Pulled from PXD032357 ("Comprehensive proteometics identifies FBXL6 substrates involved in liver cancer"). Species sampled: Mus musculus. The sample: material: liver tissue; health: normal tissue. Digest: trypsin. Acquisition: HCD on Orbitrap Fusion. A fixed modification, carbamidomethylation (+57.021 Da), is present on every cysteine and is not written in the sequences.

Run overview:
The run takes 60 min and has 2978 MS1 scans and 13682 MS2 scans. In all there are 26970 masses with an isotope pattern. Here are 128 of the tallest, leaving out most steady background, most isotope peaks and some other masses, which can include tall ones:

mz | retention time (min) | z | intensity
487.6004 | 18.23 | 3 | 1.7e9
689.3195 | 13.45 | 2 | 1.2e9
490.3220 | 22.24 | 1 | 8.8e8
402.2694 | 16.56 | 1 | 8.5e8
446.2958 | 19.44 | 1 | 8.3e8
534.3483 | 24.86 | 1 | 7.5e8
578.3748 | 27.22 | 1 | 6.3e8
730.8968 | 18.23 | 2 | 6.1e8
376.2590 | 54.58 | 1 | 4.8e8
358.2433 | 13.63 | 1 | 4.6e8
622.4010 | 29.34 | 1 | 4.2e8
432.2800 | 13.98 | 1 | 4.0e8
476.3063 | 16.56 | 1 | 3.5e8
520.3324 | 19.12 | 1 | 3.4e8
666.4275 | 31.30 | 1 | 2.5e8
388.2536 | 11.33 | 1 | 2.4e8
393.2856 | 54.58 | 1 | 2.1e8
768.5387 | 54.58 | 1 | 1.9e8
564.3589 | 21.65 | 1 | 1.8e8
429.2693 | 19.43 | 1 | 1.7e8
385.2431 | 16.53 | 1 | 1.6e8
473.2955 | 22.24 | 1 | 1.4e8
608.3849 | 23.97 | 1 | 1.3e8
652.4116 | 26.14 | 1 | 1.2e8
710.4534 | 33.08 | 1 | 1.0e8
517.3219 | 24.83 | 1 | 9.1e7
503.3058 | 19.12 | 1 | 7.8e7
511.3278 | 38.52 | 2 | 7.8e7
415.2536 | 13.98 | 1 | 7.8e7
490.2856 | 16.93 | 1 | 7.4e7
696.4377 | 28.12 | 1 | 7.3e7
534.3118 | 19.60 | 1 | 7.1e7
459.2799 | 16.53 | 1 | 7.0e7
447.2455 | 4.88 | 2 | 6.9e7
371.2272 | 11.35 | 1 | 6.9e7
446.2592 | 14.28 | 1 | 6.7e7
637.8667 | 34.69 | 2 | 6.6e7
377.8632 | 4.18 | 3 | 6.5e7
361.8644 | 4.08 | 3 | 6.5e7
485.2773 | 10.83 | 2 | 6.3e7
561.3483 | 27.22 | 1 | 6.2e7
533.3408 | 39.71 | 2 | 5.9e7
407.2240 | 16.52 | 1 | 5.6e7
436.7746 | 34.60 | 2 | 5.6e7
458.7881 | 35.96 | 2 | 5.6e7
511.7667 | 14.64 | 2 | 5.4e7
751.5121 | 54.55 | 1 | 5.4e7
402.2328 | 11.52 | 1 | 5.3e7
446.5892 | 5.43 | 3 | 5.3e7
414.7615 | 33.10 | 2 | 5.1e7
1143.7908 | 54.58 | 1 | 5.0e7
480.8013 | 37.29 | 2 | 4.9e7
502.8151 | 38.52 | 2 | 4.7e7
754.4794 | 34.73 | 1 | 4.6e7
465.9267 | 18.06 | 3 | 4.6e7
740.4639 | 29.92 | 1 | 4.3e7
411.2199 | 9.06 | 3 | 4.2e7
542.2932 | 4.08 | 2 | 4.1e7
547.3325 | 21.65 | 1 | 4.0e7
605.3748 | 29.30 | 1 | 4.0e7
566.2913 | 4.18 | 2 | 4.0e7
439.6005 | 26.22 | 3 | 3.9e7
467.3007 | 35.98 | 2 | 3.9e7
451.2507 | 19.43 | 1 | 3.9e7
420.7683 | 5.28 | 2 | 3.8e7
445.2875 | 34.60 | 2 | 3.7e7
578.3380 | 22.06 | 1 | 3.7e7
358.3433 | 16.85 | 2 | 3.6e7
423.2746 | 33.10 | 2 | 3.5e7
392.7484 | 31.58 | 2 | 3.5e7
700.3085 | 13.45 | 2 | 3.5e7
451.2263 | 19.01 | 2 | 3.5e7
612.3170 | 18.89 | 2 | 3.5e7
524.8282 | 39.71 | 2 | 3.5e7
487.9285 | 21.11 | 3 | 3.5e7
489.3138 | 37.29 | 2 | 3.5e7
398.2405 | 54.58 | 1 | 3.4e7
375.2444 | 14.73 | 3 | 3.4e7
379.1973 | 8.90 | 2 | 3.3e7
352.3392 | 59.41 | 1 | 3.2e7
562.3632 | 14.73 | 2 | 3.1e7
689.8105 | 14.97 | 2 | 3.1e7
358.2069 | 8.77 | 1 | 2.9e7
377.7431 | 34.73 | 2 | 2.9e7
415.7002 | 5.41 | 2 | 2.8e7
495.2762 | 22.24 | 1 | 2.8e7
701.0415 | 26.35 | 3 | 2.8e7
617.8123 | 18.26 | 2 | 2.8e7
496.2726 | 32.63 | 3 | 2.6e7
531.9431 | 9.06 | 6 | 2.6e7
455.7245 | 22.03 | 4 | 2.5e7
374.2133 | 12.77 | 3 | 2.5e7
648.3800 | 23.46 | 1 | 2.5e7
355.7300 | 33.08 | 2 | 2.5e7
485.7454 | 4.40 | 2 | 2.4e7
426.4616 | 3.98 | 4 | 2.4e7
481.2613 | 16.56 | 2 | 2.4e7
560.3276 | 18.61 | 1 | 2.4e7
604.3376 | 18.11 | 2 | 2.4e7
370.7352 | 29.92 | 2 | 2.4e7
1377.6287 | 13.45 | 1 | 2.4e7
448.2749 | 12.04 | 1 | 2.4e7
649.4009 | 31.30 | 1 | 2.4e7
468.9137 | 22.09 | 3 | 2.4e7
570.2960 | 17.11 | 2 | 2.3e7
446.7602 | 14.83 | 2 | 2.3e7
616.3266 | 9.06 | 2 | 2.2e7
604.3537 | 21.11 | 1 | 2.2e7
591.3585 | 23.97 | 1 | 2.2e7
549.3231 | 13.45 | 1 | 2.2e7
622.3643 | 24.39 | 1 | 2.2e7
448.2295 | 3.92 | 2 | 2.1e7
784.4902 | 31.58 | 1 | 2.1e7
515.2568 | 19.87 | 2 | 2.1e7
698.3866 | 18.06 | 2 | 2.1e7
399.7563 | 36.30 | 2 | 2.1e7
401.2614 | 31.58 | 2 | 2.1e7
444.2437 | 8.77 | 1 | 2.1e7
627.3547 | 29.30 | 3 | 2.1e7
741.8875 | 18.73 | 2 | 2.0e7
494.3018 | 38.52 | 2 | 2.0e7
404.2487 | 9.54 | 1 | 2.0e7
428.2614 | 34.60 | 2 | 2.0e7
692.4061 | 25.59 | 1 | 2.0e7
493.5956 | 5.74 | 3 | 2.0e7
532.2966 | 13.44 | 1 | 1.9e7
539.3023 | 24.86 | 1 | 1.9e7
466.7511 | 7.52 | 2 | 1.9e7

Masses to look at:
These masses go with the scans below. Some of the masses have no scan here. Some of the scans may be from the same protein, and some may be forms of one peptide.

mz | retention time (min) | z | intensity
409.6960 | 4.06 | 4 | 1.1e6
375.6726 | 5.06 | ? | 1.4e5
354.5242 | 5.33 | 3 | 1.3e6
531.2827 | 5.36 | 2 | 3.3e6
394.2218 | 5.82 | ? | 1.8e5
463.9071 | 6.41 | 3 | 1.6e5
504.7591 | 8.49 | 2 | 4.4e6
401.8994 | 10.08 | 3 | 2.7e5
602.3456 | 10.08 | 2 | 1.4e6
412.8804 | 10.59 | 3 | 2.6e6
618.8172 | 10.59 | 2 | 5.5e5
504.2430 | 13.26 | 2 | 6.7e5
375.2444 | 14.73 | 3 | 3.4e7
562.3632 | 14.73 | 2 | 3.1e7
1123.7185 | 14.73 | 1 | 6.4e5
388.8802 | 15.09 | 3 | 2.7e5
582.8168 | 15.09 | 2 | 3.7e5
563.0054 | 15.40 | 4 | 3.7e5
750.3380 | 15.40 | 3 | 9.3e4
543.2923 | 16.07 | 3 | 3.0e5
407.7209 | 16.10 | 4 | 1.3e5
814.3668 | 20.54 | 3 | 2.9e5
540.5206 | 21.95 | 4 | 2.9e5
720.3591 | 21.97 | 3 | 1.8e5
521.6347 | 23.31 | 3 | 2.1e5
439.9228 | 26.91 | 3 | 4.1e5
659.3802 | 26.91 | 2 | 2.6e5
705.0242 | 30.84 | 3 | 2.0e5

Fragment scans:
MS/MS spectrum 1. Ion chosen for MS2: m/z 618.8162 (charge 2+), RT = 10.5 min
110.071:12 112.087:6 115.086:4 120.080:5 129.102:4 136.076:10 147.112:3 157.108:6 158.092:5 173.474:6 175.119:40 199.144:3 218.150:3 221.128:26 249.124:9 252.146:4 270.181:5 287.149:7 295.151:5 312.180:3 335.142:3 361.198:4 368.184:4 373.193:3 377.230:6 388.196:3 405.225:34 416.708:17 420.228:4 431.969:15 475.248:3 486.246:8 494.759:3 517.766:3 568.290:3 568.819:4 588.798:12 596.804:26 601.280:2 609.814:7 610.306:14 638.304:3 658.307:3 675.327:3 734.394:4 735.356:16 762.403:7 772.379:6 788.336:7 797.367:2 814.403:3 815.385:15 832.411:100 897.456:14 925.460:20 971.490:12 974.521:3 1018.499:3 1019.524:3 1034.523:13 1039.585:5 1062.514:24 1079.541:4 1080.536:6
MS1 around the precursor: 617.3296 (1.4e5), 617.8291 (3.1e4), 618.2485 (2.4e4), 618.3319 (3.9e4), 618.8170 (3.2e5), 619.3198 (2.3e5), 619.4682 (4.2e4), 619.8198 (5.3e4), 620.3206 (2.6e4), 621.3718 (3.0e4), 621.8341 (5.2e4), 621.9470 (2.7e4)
Best match: TFRPPYYHR
P(correct): 99%
Other possibilities: none found
From: Homogentisate 1,2-dioxygenase (Hgd, O09173)
Ion assignments:
* 175.12 = y(1)
* 312.18 = y(2)
* 475.25 = y(3)
* 638.30 = y(4)
* 735.36 = y(5)
* 368.18 = y(5)^2
* 832.41 = y(6)
* 416.71 = y(6)^2
* 494.76 = y(7)^2
* 568.29 = y(8)^2
* 249.12 = b(2)
* 405.23 = b(3)
* 762.40 = b(6)
* 925.46 = b(7)
* 1062.51 = b(8)
* 157.11 = y(1)-H2O
* 158.09 = y(1)-NH3
* 295.15 = y(2)-NH3
* 815.39 = y(6)-NH3
* 971.49 = y(7)-NH3
* 486.25 = y(7)-NH3^2
* 388.20 = b(3)-NH3
* 373.19 = b(6)-NH3^2
* 221.13 = a(2)
* 377.23 = a(3)
* 734.39 = a(6)
* 1034.52 = a(8)
* 609.81 = parent-H2O^2
* 610.31 = parent-NH3^2
* 110.07 = imm(H)
* 112.09 = imm(R-NH3)
* 120.08 = imm(F)
* 136.08 = imm(Y)

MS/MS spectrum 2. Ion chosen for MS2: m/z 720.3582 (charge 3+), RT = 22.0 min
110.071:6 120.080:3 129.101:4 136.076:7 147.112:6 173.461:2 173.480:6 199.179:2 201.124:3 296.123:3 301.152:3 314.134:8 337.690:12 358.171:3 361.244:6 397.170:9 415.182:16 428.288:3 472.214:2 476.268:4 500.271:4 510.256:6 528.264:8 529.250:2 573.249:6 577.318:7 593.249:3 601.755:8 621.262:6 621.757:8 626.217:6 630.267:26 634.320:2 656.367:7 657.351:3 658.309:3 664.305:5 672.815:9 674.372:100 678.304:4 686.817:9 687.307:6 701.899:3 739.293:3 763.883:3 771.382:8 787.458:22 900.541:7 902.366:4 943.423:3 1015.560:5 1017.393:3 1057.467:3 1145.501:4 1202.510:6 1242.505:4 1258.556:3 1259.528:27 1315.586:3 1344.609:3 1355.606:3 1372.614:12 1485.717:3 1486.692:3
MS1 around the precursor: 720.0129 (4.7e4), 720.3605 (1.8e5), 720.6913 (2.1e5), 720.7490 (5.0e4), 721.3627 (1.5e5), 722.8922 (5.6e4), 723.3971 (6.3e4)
Best match: K(gg)DYLHGDNSDIIPTDTIK
P(correct): 99%
Other possibilities: none found
From: Uricase (Uox, P25688)
Ion assignments:
* 147.11 = y(1)
* 361.24 = y(3)
* 476.27 = y(4)
* 577.32 = y(5)
* 674.37 = y(6)
* 337.69 = y(6)^2
* 787.46 = y(7)
* 900.54 = y(8)
* 1015.56 = y(9)
* 358.17 = b(2)
* 634.32 = b(4)
* 771.38 = b(5)
* 943.42 = b(7)
* 472.21 = b(7)^2
* 1057.47 = b(8)
* 1259.53 = b(10)
* 630.27 = b(10)^2
* 1372.61 = b(11)
* 686.82 = b(11)^2
* 129.10 = y(1)-H2O
* 656.37 = y(6)-H2O
* 657.35 = y(6)-NH3
* 1242.51 = b(10)-NH3
* 621.26 = b(10)-H2O^2
* 621.76 = b(10)-NH3^2
* 678.30 = b(11)-NH3^2
* 1344.61 = a(11)
* 296.12 = int. PTD-H2O
* 314.13 = int. PTD
* 415.18 = int. PTDT
* 528.26 = int. PTDTI
* 110.07 = imm(H)
* 136.08 = imm(Y)

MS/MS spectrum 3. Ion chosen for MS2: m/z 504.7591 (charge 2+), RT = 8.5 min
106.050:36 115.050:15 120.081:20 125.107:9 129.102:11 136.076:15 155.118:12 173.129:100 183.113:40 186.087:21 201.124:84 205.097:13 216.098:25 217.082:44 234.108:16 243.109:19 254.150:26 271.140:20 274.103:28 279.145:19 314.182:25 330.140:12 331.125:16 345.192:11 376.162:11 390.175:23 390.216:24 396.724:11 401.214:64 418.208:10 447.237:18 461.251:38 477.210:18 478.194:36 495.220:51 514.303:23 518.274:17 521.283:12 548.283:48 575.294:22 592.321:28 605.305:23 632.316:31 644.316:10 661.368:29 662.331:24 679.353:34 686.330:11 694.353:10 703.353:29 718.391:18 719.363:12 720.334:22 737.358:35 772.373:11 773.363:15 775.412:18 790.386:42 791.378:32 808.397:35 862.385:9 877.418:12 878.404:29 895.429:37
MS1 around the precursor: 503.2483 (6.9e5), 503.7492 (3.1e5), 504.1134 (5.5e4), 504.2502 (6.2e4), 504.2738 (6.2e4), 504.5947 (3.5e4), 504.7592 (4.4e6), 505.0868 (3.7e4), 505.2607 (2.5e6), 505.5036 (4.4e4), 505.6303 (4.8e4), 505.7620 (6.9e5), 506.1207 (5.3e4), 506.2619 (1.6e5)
Best match: LSAK(gg)FGGQS
P(correct): 99%
Other possibilities: none found
From: Hsc70-interacting protein (St13, Q99L47)
Ion assignments:
* 106.05 = y(1)
* 234.11 = y(2)
* 495.22 = y(5)
* 737.36 = y(6)
* 808.40 = y(7)
* 895.43 = y(8)
* 201.12 = b(2)
* 514.30 = b(4)
* 661.37 = b(5)
* 718.39 = b(6)
* 775.41 = b(7)
* 216.10 = y(2)-H2O
* 217.08 = y(2)-NH3
* 274.10 = y(3)-NH3
* 330.14 = y(4)-H2O
* 331.13 = y(4)-NH3
* 477.21 = y(5)-H2O
* 478.19 = y(5)-NH3
* 720.33 = y(6)-NH3
* 790.39 = y(7)-H2O
* 791.38 = y(7)-NH3
* 877.42 = y(8)-H2O
* 878.40 = y(8)-NH3
* 183.11 = b(2)-H2O
* 254.15 = b(3)-H2O
* 173.13 = a(2)
* 115.05 = int. GG
* 186.09 = int. GQ
* 205.10 = int. FG
* 243.11 = int. GGQ
* 314.18 = int. AK(gg)
* 390.18 = int. FGGQ
* 390.22 = int. K(gg)F
* 401.21 = int. SAK(gg)
* 447.24 = int. K(gg)FG
* 461.25 = int. AK(gg)F
* 518.27 = int. AK(gg)FG
* 548.28 = int. SAK(gg)F
* 120.08 = imm(F)

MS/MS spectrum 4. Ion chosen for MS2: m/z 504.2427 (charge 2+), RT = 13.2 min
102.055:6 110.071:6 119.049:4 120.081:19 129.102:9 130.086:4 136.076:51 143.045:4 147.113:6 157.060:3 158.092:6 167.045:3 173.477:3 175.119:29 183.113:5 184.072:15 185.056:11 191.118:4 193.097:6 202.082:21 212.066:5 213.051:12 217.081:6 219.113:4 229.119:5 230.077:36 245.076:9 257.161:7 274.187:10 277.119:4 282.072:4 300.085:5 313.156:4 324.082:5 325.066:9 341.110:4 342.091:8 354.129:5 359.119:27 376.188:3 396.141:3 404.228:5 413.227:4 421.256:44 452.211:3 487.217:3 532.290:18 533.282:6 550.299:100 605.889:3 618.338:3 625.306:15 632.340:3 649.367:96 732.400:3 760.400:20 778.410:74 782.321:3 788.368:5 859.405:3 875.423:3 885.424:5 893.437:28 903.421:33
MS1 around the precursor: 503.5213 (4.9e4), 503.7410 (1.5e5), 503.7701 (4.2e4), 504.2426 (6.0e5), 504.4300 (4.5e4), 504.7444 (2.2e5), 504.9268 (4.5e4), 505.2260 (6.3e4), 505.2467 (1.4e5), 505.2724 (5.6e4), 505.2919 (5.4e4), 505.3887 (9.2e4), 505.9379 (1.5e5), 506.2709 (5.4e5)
Best match: NDEVEFVR
P(correct): 99%
Other possibilities: none found
From: Uricase (Uox, P25688)
Ion assignments:
* 175.12 = y(1)
* 274.19 = y(2)
* 421.26 = y(3)
* 550.30 = y(4)
* 649.37 = y(5)
* 778.41 = y(6)
* 893.44 = y(7)
* 230.08 = b(2)
* 359.12 = b(3)
* 158.09 = y(1)-NH3
* 257.16 = y(2)-NH3
* 404.23 = y(3)-NH3
* 532.29 = y(4)-H2O
* 632.34 = y(5)-NH3
* 760.40 = y(6)-H2O
* 875.42 = y(7)-H2O
* 212.07 = b(2)-H2O
* 213.05 = b(2)-NH3
* 341.11 = b(3)-H2O
* 342.09 = b(3)-NH3
* 202.08 = a(2)
* 217.08 = int. DE-CO
* 229.12 = int. EV
* 245.08 = int. DE
* 277.12 = int. EF
* 376.19 = int. VEF
* 102.06 = imm(E)
* 120.08 = imm(F)

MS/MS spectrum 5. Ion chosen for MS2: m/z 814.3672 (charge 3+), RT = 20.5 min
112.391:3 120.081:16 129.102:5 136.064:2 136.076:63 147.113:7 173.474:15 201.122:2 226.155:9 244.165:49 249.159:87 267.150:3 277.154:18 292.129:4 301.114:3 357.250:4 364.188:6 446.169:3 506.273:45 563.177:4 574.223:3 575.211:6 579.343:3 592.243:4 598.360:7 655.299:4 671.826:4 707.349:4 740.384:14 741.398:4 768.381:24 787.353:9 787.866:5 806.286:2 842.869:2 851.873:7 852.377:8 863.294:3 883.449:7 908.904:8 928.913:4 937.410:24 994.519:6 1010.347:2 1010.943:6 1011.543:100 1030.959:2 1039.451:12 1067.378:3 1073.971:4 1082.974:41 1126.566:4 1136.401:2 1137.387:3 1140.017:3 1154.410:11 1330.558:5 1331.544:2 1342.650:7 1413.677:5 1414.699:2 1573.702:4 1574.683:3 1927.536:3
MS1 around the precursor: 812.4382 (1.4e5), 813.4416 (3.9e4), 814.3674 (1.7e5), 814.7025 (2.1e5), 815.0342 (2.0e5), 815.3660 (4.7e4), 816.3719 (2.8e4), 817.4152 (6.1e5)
Best match: YISGFGNECASEDPRCPGSLPK
P(correct): 99%
Other possibilities: none found
From: Homogentisate 1,2-dioxygenase (Hgd, O09173)
Ion assignments:
* 147.11 = y(1)
* 244.17 = y(2)
* 357.25 = y(3)
* 598.36 = y(6)
* 1011.54 = y(9)
* 506.27 = y(9)^2
* 1126.57 = y(10)
* 1342.65 = y(12)
* 671.83 = y(12)^2
* 1413.68 = y(13)
* 707.35 = y(13)^2
* 1573.70 = y(14)
* 787.35 = y(14)^2
* 851.87 = y(15)^2
* 908.90 = y(16)^2
* 937.41 = y(17)^2
* 1010.94 = y(18)^2
* 1039.45 = y(19)^2
* 1082.97 = y(20)^2
* 277.15 = b(2)
* 364.19 = b(3)
* 129.10 = y(1)-H2O
* 226.16 = y(2)-H2O
* 740.38 = y(7)-H2O
* 994.52 = y(9)-NH3
* 842.87 = y(15)-H2O^2
* 928.91 = y(17)-NH3^2
* 1030.96 = y(19)-NH3^2
* 1073.97 = y(20)-H2O^2
* 249.16 = a(2)
* 201.12 = int. IS
* 292.13 = int. SGF
* 301.11 = int. GNE
* 655.30 = int. PRCPGS
* 120.08 = imm(F)
* 136.08 = imm(Y)
* 852.38 = y(15)^2 M+1

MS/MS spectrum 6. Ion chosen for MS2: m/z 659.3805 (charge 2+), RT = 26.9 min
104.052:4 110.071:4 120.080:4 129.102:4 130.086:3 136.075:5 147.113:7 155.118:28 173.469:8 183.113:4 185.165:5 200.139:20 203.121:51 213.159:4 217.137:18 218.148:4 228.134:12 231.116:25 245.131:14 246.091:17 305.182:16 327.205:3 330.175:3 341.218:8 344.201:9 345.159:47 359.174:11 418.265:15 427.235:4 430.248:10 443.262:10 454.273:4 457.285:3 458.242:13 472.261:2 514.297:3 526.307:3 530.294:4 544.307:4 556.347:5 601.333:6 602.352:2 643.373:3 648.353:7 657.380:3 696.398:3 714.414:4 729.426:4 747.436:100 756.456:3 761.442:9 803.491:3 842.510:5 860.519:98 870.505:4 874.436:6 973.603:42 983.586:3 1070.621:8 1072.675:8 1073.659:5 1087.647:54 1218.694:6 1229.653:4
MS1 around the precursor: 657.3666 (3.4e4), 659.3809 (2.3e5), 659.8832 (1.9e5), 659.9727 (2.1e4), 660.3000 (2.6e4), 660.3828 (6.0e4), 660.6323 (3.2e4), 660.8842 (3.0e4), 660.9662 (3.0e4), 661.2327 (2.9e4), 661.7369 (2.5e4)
Best match: VMNLISK(gg)LSAK
P(correct): 99%
Other possibilities: none found
From: Hsc70-interacting protein (St13, Q99L47)
Ion assignments:
* 147.11 = y(1)
* 218.15 = y(2)
* 305.18 = y(3)
* 418.27 = y(4)
* 747.44 = y(6)
* 860.52 = y(7)
* 973.60 = y(8)
* 1087.65 = y(9)
* 1218.69 = y(10)
* 231.12 = b(2)
* 345.16 = b(3)
* 458.24 = b(4)
* 129.10 = y(1)-H2O
* 130.09 = y(1)-NH3
* 200.14 = y(2)-H2O
* 643.37 = y(5)-NH3
* 729.43 = y(6)-H2O
* 842.51 = y(7)-H2O
* 1070.62 = y(9)-NH3
* 601.33 = y(10)-NH3^2
* 203.12 = a(2)
* 430.25 = a(4)
* 228.13 = int. NL
* 246.09 = int. MN
* 330.18 = int. SK(gg)
* 341.22 = int. NLI
* 359.17 = int. MNL
* 443.26 = int. ISK(gg)
* 472.26 = int. MNLI
* 514.30 = int. K(gg)LSA
* 530.29 = int. SK(gg)LS
* 556.35 = int. LISK(gg)
* 104.05 = imm(M)

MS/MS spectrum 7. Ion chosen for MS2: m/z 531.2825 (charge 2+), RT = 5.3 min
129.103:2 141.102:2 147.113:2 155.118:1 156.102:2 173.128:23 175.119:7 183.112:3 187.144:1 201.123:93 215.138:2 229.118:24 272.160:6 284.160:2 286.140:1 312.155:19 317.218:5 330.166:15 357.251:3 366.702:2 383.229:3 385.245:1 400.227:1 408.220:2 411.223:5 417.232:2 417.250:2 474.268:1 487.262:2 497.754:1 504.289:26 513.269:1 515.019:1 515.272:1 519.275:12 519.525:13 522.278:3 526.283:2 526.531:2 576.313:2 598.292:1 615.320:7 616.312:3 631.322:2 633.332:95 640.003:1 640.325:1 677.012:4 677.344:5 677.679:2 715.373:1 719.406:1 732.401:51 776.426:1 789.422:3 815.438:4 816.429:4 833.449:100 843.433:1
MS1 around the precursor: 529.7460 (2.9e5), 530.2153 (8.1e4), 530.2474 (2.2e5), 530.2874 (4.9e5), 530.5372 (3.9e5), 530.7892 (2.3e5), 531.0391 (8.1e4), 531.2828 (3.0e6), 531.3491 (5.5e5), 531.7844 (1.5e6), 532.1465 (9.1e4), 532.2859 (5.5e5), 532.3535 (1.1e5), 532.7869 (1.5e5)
Best match: DITVESK(gg)R
P(correct): 99%
Other possibilities: none found
From: Translin-associated protein X (Tsnax, Q9QZE7)
Ion assignments:
* 175.12 = y(1)
* 504.29 = y(3)
* 633.33 = y(4)
* 732.40 = y(5)
* 366.70 = y(5)^2
* 833.45 = y(6)
* 417.23 = y(6)^2
* 229.12 = b(2)
* 330.17 = b(3)
* 400.23 = y(2)-NH3
* 487.26 = y(3)-NH3
* 615.32 = y(4)-H2O
* 616.31 = y(4)-NH3
* 715.37 = y(5)-NH3
* 815.44 = y(6)-H2O
* 816.43 = y(6)-NH3
* 408.22 = y(6)-H2O^2
* 312.16 = b(3)-H2O
* 411.22 = b(4)-H2O
* 201.12 = a(2)
* 522.28 = parent-H2O^2
* 187.14 = int. IT-CO
* 215.14 = int. IT

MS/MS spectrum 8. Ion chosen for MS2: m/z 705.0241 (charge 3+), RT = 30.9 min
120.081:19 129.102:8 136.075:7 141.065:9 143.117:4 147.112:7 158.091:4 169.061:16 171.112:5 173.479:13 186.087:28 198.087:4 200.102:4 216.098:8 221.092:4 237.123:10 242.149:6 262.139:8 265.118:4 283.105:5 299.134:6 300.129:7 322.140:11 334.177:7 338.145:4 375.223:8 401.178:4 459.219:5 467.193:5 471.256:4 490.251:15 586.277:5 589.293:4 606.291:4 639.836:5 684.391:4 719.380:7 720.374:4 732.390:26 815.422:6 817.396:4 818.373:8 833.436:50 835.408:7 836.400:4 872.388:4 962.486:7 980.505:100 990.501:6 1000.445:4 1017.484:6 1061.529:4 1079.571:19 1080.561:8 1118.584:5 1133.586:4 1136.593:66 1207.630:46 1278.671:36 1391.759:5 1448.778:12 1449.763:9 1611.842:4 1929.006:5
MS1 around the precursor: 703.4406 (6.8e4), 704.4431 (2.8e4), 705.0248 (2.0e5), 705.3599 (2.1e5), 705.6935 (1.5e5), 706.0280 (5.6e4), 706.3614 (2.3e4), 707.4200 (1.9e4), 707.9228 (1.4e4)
Best match: ANNTTYGLAAGVFTK(gg)DLDK
P(correct): 99%
Other possibilities: none found
From: Aldehyde dehydrogenase, cytosolic 1 (Aldh1a7, O35945)
Ion assignments:
* 147.11 = y(1)
* 262.14 = y(2)
* 375.22 = y(3)
* 490.25 = y(4)
* 732.39 = y(5)
* 833.44 = y(6)
* 980.51 = y(7)
* 1079.57 = y(8)
* 1136.59 = y(9)
* 1207.63 = y(10)
* 1278.67 = y(11)
* 639.84 = y(11)^2
* 1391.76 = y(12)
* 1448.78 = y(13)
* 1611.84 = y(14)
* 186.09 = b(2)
* 300.13 = b(3)
* 401.18 = b(4)
* 129.10 = y(1)-H2O
* 815.42 = y(6)-H2O
* 962.49 = y(7)-H2O
* 1118.58 = y(9)-H2O
* 169.06 = b(2)-NH3
* 283.11 = b(3)-NH3
* 818.37 = b(8)-NH3
* 158.09 = a(2)
* 143.12 = int. GL-CO
* 171.11 = int. GL
* 198.09 = int. NT-H2O
* 200.10 = int. AAG
* 216.10 = int. NT
* 221.09 = int. YG
* 237.12 = int. TY-CO
* 242.15 = int. GLA
* 265.12 = int. TY
* 322.14 = int. TYG
* 334.18 = int. YGL
* 459.22 = int. TK(gg)D
* 471.26 = int. K(gg)DL
* 606.29 = int. FTK(gg)D
* 120.08 = imm(F)
* 136.08 = imm(Y)

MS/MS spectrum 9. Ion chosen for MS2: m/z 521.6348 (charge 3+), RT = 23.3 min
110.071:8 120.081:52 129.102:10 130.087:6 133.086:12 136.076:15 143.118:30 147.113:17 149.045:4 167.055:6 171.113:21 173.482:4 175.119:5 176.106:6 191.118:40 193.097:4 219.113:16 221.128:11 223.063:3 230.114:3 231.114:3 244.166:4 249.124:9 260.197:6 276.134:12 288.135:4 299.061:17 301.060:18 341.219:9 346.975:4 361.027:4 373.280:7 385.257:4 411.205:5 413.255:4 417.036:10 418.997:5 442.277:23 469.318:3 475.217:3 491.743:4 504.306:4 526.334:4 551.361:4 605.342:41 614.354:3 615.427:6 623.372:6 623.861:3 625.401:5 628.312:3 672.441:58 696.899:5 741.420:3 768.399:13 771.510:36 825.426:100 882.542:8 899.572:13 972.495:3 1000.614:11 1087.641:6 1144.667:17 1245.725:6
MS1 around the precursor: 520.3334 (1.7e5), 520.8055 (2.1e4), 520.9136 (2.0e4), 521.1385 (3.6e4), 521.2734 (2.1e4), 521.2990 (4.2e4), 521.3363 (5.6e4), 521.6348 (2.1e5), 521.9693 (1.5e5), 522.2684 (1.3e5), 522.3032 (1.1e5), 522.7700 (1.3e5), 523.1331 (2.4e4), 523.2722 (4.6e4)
Best match: VAFTGSTQVGK(gg)LIK
P(correct): 99%
Other possibilities: none found
From: Aldehyde dehydrogenase 1A1 (Aldh1a1, P24549)
Ion assignments:
* 147.11 = y(1)
* 260.20 = y(2)
* 373.28 = y(3)
* 615.43 = y(4)
* 672.44 = y(5)
* 771.51 = y(6)
* 899.57 = y(7)
* 1000.61 = y(8)
* 1087.64 = y(9)
* 1144.67 = y(10)
* 1245.73 = y(11)
* 623.37 = y(11)^2
* 696.90 = y(12)^2
* 171.11 = b(2)
* 129.10 = y(1)-H2O
* 130.09 = y(1)-NH3
* 882.54 = y(7)-NH3
* 614.35 = y(11)-H2O^2
* 143.12 = a(2)
* 526.33 = int. GK(gg)LI
* 120.08 = imm(F)
Another precursor seems to contribute: AFGYYGPLR [z=2] - y(1) 175.12, b(2) 219.11, b(3) 276.13, y(3) 385.26, y(4) 442.28, y(5) 605.34, y(6) 768.40, y(7) 825.43, y(8) 972.50

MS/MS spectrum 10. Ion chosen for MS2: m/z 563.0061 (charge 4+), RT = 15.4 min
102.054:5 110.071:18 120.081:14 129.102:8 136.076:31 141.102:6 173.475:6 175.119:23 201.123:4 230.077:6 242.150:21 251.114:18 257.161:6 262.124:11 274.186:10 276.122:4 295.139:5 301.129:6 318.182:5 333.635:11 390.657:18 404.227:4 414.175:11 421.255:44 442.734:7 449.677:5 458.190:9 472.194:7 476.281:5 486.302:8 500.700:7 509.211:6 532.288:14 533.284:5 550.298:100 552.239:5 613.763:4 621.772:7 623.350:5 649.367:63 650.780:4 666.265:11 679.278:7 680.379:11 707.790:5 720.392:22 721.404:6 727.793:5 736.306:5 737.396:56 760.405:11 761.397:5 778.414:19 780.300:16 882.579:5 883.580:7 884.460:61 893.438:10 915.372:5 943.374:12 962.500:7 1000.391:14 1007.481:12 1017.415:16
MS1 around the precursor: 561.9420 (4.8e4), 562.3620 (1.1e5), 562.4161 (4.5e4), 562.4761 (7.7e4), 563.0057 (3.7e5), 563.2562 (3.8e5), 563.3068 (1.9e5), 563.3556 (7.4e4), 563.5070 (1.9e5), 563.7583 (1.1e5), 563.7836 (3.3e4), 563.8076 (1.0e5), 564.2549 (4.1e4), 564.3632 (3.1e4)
Against scan 4, the neutral mass is about 1241.52 Da heavier. Shared peaks include that scan's y(1), y(2), y(3), y(4), y(5), y(6) and y(7).
Best match: (ac)-AHYHDNYGK(gg)NDEVEFVR
P(correct): 99%
Other possibilities: none found
From: Uricase (Uox, P25688)
Ion assignments:
* 175.12 = y(1)
* 274.19 = y(2)
* 421.26 = y(3)
* 550.30 = y(4)
* 649.37 = y(5)
* 778.41 = y(6)
* 893.44 = y(7)
* 1007.48 = y(8)
* 251.11 = b(2)
* 414.18 = b(3)
* 276.12 = b(4)^2
* 666.27 = b(5)
* 333.64 = b(5)^2
* 780.30 = b(6)
* 390.66 = b(6)^2
* 943.37 = b(7)
* 472.19 = b(7)^2
* 1000.39 = b(8)
* 500.70 = b(8)^2
* 621.77 = b(9)^2
* 736.31 = b(11)^2
* 257.16 = y(2)-NH3
* 404.23 = y(3)-NH3
* 532.29 = y(4)-H2O
* 760.41 = y(6)-H2O
* 727.79 = b(11)-NH3^2
* 915.37 = a(7)
* 230.08 = int. DN
* 301.13 = int. HY
* 458.19 = int. NDEV
* 102.05 = imm(E)
* 110.07 = imm(H)
* 120.08 = imm(F)
* 136.08 = imm(Y)

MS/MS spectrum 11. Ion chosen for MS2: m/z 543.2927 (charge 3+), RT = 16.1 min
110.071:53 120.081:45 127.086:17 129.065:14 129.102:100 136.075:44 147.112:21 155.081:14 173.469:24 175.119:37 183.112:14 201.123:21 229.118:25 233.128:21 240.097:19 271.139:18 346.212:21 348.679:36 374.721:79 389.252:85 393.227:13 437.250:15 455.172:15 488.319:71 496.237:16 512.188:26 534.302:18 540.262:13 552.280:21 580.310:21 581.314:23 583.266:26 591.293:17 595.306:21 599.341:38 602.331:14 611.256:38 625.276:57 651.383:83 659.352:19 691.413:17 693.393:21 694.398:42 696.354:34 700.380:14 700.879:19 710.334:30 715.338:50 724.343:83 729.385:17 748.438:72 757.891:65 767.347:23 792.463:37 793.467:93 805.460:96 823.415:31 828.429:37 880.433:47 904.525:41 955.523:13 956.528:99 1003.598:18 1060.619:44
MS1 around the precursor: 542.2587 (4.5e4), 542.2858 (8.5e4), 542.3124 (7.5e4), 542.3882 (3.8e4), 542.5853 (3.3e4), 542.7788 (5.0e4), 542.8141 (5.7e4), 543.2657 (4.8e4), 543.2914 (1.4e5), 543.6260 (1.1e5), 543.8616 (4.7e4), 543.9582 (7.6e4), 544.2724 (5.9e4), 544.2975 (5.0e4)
Best match: IDAMHGVVGPYVK(gg)K
P(correct): 99%
Other possibilities: none found
From: Phosphoglucomutase-1 (Pgm1, Q9D0F9)
Ion assignments:
* 147.11 = y(1)
* 389.25 = y(2)
* 488.32 = y(3)
* 651.38 = y(4)
* 748.44 = y(5)
* 374.72 = y(5)^2
* 805.46 = y(6)
* 904.53 = y(7)
* 1003.60 = y(8)
* 1060.62 = y(9)
* 599.34 = y(10)^2
* 700.38 = y(12)^2
* 757.89 = y(13)^2
* 229.12 = b(2)
* 625.28 = b(6)
* 724.34 = b(7)
* 823.42 = b(8)
* 880.43 = b(9)
* 129.10 = y(1)-H2O
* 201.12 = a(2)
* 696.35 = a(7)
* 127.09 = int. GP-CO
* 155.08 = int. GP
* 393.23 = int. HGVV
* 455.17 = int. DAMH
* 602.33 = int. PYVK(gg)
* 110.07 = imm(H)
* 136.08 = imm(Y)
* 700.88 = y(12)^2 M+1

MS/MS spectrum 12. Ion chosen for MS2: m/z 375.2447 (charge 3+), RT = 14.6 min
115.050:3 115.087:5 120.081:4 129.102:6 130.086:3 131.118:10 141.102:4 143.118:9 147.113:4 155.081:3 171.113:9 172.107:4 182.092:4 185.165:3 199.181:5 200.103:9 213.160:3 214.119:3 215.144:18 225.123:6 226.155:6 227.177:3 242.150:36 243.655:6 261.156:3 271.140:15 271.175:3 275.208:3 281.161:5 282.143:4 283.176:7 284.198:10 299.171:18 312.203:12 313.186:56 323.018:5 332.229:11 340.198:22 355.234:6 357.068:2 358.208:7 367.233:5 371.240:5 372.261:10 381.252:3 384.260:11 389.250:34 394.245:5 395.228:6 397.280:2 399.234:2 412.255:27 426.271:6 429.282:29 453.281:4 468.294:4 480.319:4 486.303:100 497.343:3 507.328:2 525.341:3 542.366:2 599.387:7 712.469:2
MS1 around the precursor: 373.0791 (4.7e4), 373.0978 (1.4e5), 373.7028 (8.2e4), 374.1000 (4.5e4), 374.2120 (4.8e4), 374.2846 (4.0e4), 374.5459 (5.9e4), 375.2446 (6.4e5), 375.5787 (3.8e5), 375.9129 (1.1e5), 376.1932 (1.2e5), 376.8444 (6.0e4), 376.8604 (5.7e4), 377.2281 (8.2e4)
Best match: IQAVLLPK(gg)K
P(correct): 98%
Other possibilities: none found
From: Histone H2A type 1-F (Hist1h2af, Q8CGP5) (or a close relative)
Ion assignments:
* 147.11 = y(1)
* 389.25 = y(2)
* 486.30 = y(3)
* 243.66 = y(3)^2
* 599.39 = y(4)
* 712.47 = y(5)
* 242.15 = b(2)
* 313.19 = b(3)
* 412.26 = b(4)
* 525.34 = b(5)
* 129.10 = y(1)-H2O
* 130.09 = y(1)-NH3
* 371.24 = y(2)-H2O
* 468.29 = y(3)-H2O
* 225.12 = b(2)-NH3
* 394.25 = b(4)-H2O
* 395.23 = b(4)-NH3
* 507.33 = b(5)-H2O
* 384.26 = a(4)
* 497.34 = a(5)
* 143.12 = int. AV-CO
* 171.11 = int. AV
* 172.11 = int. QA-CO
* 185.17 = int. VL-CO
* 199.18 = int. LL-CO
* 200.10 = int. QA
* 213.16 = int. VL
* 227.18 = int. LL
* 284.20 = int. AVL
* 299.17 = int. QAV
* 312.20 = int. PK(gg)-CO
* 340.20 = int. PK(gg)
* 397.28 = int. AVLL
* 453.28 = int. LPK(gg)

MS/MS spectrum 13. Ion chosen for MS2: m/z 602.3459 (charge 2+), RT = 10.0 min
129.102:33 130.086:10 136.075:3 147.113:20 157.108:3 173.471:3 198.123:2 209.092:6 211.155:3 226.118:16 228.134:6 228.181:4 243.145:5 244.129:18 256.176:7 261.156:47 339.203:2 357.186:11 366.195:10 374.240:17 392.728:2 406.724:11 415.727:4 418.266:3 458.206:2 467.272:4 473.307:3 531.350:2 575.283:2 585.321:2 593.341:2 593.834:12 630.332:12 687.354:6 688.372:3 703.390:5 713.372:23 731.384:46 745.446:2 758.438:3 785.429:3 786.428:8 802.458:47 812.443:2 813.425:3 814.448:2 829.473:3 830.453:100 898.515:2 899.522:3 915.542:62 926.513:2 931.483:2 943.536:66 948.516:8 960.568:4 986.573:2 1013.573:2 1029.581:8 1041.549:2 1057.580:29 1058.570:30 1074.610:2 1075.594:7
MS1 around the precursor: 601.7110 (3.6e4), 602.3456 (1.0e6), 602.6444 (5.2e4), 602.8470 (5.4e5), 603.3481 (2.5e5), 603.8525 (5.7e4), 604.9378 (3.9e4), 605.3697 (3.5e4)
Best match: RVPGGYTVINK
P(correct): 99%
Other possibilities: none found
From: Homogentisate 1,2-dioxygenase (Hgd, O09173)
Ion assignments:
* 147.11 = y(1)
* 261.16 = y(2)
* 374.24 = y(3)
* 473.31 = y(4)
* 948.52 = y(9)
* 256.18 = b(2)
* 467.27 = b(5)
* 630.33 = b(6)
* 731.38 = b(7)
* 366.20 = b(7)^2
* 830.45 = b(8)
* 415.73 = b(8)^2
* 943.54 = b(9)
* 1057.58 = b(10)
* 129.10 = y(1)-H2O
* 130.09 = y(1)-NH3
* 243.15 = y(2)-H2O
* 244.13 = y(2)-NH3
* 931.48 = y(9)-NH3
* 1029.58 = y(10)-H2O
* 713.37 = b(7)-H2O
* 357.19 = b(7)-H2O^2
* 812.44 = b(8)-H2O
* 813.43 = b(8)-NH3
* 406.72 = b(8)-H2O^2
* 926.51 = b(9)-NH3
* 228.18 = a(2)
* 703.39 = a(7)
* 802.46 = a(8)
* 915.54 = a(9)
* 593.34 = parent-H2O^2
* 593.83 = parent-NH3^2
* 228.13 = int. IN
* 575.28 = int. PGGYTV
* 136.08 = imm(Y)

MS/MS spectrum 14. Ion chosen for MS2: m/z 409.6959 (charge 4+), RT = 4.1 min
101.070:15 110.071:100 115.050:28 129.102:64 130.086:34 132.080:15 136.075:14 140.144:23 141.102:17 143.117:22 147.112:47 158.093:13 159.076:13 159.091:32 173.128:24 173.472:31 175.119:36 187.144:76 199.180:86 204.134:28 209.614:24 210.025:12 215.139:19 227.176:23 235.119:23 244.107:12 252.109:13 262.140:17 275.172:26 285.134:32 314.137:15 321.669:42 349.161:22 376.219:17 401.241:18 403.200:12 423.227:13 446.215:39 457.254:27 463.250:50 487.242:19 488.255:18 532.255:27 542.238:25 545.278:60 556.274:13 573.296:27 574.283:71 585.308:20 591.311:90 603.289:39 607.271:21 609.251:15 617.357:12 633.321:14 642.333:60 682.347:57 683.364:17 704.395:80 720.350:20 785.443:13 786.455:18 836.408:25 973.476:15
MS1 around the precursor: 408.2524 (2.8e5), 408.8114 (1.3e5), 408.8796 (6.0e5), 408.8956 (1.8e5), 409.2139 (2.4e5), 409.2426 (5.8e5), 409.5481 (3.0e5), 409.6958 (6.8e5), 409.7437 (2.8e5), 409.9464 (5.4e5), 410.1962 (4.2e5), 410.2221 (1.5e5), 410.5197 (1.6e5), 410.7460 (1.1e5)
Best match: GGGWAPHHGHPGGQAGR
P(correct): 99%
Other possibilities: none found
From: Transcription factor Gibbin (Ahdc1, Q6PAL7)
Ion assignments:
* 175.12 = y(1)
* 488.26 = y(5)
* 545.28 = y(6)
* 642.33 = y(7)
* 321.67 = y(7)^2
* 836.41 = y(9)
* 973.48 = y(10)
* 487.24 = y(10)^2
* 403.20 = y(12)^3
* 115.05 = b(2)
* 158.09 = y(1)-NH3
* 349.16 = int. GHPG
* 101.07 = imm(Q)
* 110.07 = imm(H)
* 159.09 = imm(W)

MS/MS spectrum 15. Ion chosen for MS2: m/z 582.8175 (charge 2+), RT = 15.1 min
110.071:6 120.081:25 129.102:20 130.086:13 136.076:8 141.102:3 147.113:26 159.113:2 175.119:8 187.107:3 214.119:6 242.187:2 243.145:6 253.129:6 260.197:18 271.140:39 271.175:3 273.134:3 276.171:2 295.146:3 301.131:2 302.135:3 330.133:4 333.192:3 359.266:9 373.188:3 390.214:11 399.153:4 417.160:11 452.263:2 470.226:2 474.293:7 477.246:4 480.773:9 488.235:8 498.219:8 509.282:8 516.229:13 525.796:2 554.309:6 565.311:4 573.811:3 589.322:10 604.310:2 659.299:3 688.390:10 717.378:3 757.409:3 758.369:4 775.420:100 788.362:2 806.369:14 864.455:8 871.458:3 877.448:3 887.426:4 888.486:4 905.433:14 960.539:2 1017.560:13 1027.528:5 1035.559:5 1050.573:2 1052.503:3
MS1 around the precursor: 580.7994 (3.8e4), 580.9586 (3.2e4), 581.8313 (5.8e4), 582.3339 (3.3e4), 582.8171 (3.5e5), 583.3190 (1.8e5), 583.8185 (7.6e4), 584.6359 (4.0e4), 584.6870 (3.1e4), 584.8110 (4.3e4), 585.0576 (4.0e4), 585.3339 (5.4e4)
Best match: FK(gg)SVDDVIK
P(correct): 99%
Other possibilities: none found
From: Aldehyde dehydrogenase 1A1 (Aldh1a1, P24549)
Ion assignments:
* 147.11 = y(1)
* 260.20 = y(2)
* 359.27 = y(3)
* 474.29 = y(4)
* 589.32 = y(5)
* 688.39 = y(6)
* 775.42 = y(7)
* 1017.56 = y(8)
* 509.28 = y(8)^2
* 390.21 = b(2)
* 477.25 = b(3)
* 806.37 = b(6)
* 905.43 = b(7)
* 129.10 = y(1)-H2O
* 130.09 = y(1)-NH3
* 242.19 = y(2)-H2O
* 757.41 = y(7)-H2O
* 373.19 = b(2)-NH3
* 788.36 = b(6)-H2O
* 887.43 = b(7)-H2O
* 877.45 = a(7)
* 573.81 = parent-H2O^2
* 159.11 = int. SV-CO
* 187.11 = int. SV
* 302.14 = int. SVD
* 330.13 = int. VDD
* 417.16 = int. SVDD
* 120.08 = imm(F)

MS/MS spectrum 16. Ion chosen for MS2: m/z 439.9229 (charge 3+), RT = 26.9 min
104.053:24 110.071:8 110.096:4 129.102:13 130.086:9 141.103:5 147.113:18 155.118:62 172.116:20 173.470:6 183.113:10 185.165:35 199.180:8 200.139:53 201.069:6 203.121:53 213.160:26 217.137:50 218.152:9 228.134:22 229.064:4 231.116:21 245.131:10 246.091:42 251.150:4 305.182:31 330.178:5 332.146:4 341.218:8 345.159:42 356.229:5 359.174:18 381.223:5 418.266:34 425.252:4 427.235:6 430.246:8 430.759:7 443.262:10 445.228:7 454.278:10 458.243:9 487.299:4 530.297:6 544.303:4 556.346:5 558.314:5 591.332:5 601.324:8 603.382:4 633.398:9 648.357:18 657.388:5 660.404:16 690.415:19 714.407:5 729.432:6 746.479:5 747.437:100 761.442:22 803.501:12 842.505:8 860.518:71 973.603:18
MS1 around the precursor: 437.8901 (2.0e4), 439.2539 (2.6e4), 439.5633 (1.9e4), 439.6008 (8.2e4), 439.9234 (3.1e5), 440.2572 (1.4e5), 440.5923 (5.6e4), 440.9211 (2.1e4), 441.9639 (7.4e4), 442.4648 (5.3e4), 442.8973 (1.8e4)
Same neutral mass as scan 6, at another charge and at about the same time. Recurring here: scan 6's b(4), y(1), y(2), y(3), y(4), y(6), y(7) and y(8).
Best match: VMNLISK(gg)LSAK
P(correct): 99%
Other possibilities: none found
From: Hsc70-interacting protein (St13, Q99L47)
Ion assignments:
* 147.11 = y(1)
* 218.15 = y(2)
* 305.18 = y(3)
* 418.27 = y(4)
* 660.40 = y(5)
* 747.44 = y(6)
* 860.52 = y(7)
* 430.76 = y(7)^2
* 973.60 = y(8)
* 231.12 = b(2)
* 345.16 = b(3)
* 458.24 = b(4)
* 129.10 = y(1)-H2O
* 130.09 = y(1)-NH3
* 200.14 = y(2)-H2O
* 729.43 = y(6)-H2O
* 842.51 = y(7)-H2O
* 203.12 = a(2)
* 430.25 = a(4)
* 228.13 = int. NL
* 246.09 = int. MN
* 330.18 = int. SK(gg)
* 341.22 = int. NLI
* 356.23 = int. K(gg)L
* 359.17 = int. MNL
* 425.25 = int. ISK(gg)-H2O
* 443.26 = int. ISK(gg)
* 530.30 = int. SK(gg)LS
* 556.35 = int. LISK(gg)
* 104.05 = imm(M)

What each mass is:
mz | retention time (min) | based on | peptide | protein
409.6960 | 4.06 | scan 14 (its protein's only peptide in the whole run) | GGGWAPHHGHPGGQAGR | Ahdc1 (rests on one peptide)
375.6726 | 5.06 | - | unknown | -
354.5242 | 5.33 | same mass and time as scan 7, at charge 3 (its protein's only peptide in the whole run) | DITVESK(gg)R | Tsnax (rests on one peptide)
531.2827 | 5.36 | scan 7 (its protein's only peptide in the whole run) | DITVESK(gg)R | Tsnax (rests on one peptide)
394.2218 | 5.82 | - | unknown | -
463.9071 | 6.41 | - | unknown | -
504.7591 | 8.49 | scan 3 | LSAK(gg)FGGQS | St13
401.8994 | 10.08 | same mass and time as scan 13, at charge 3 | RVPGGYTVINK | Hgd
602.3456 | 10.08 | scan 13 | RVPGGYTVINK | Hgd
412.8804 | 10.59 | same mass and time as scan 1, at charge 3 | TFRPPYYHR | Hgd
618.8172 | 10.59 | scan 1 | TFRPPYYHR | Hgd
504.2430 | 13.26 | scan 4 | NDEVEFVR | Uox
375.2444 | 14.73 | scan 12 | IQAVLLPK(gg)K | Hist1h2af (or a close relative)
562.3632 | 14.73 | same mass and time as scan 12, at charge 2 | IQAVLLPK(gg)K | Hist1h2af (or a close relative)
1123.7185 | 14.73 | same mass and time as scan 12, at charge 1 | IQAVLLPK(gg)K | Hist1h2af (or a close relative)
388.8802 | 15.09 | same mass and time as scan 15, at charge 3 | FK(gg)SVDDVIK | Aldh1a1
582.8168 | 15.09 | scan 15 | FK(gg)SVDDVIK | Aldh1a1
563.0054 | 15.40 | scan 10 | (ac)-AHYHDNYGK(gg)NDEVEFVR | Uox
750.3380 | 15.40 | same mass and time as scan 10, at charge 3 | (ac)-AHYHDNYGK(gg)NDEVEFVR | Uox
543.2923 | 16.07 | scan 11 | IDAMHGVVGPYVK(gg)K | Pgm1
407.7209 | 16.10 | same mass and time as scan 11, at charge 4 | IDAMHGVVGPYVK(gg)K | Pgm1
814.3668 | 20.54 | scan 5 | YISGFGNECASEDPRCPGSLPK | Hgd
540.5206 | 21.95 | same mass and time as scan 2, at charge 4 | K(gg)DYLHGDNSDIIPTDTIK | Uox
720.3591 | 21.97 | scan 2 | K(gg)DYLHGDNSDIIPTDTIK | Uox
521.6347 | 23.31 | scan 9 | VAFTGSTQVGK(gg)LIK | Aldh1a1
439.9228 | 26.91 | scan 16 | VMNLISK(gg)LSAK | St13
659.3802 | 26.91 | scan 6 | VMNLISK(gg)LSAK | St13
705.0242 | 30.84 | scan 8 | ANNTTYGLAAGVFTK(gg)DLDK | Aldh1a7

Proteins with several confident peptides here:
- Scans 1, 5 and 13: 3 peptides of Homogentisate 1,2-dioxygenase (Hgd, O09173). These scans cover residues 6-27, 238-248 and 328-336 of its 445 residues.
- Scans 2, 4 and 10: 3 peptides of Uricase (Uox, P25688). These scans cover residues 2-18 and 55-72 of its 303 residues.
- Scans 3, 6 and 16: 2 peptides of Hsc70-interacting protein (St13, Q99L47). These scans cover residues 356-371 of its 371 residues.
- Scans 9 and 15: 2 peptides of Aldehyde dehydrogenase 1A1 (Aldh1a1, P24549). These scans cover residues 242-255 and 411-419 of its 501 residues.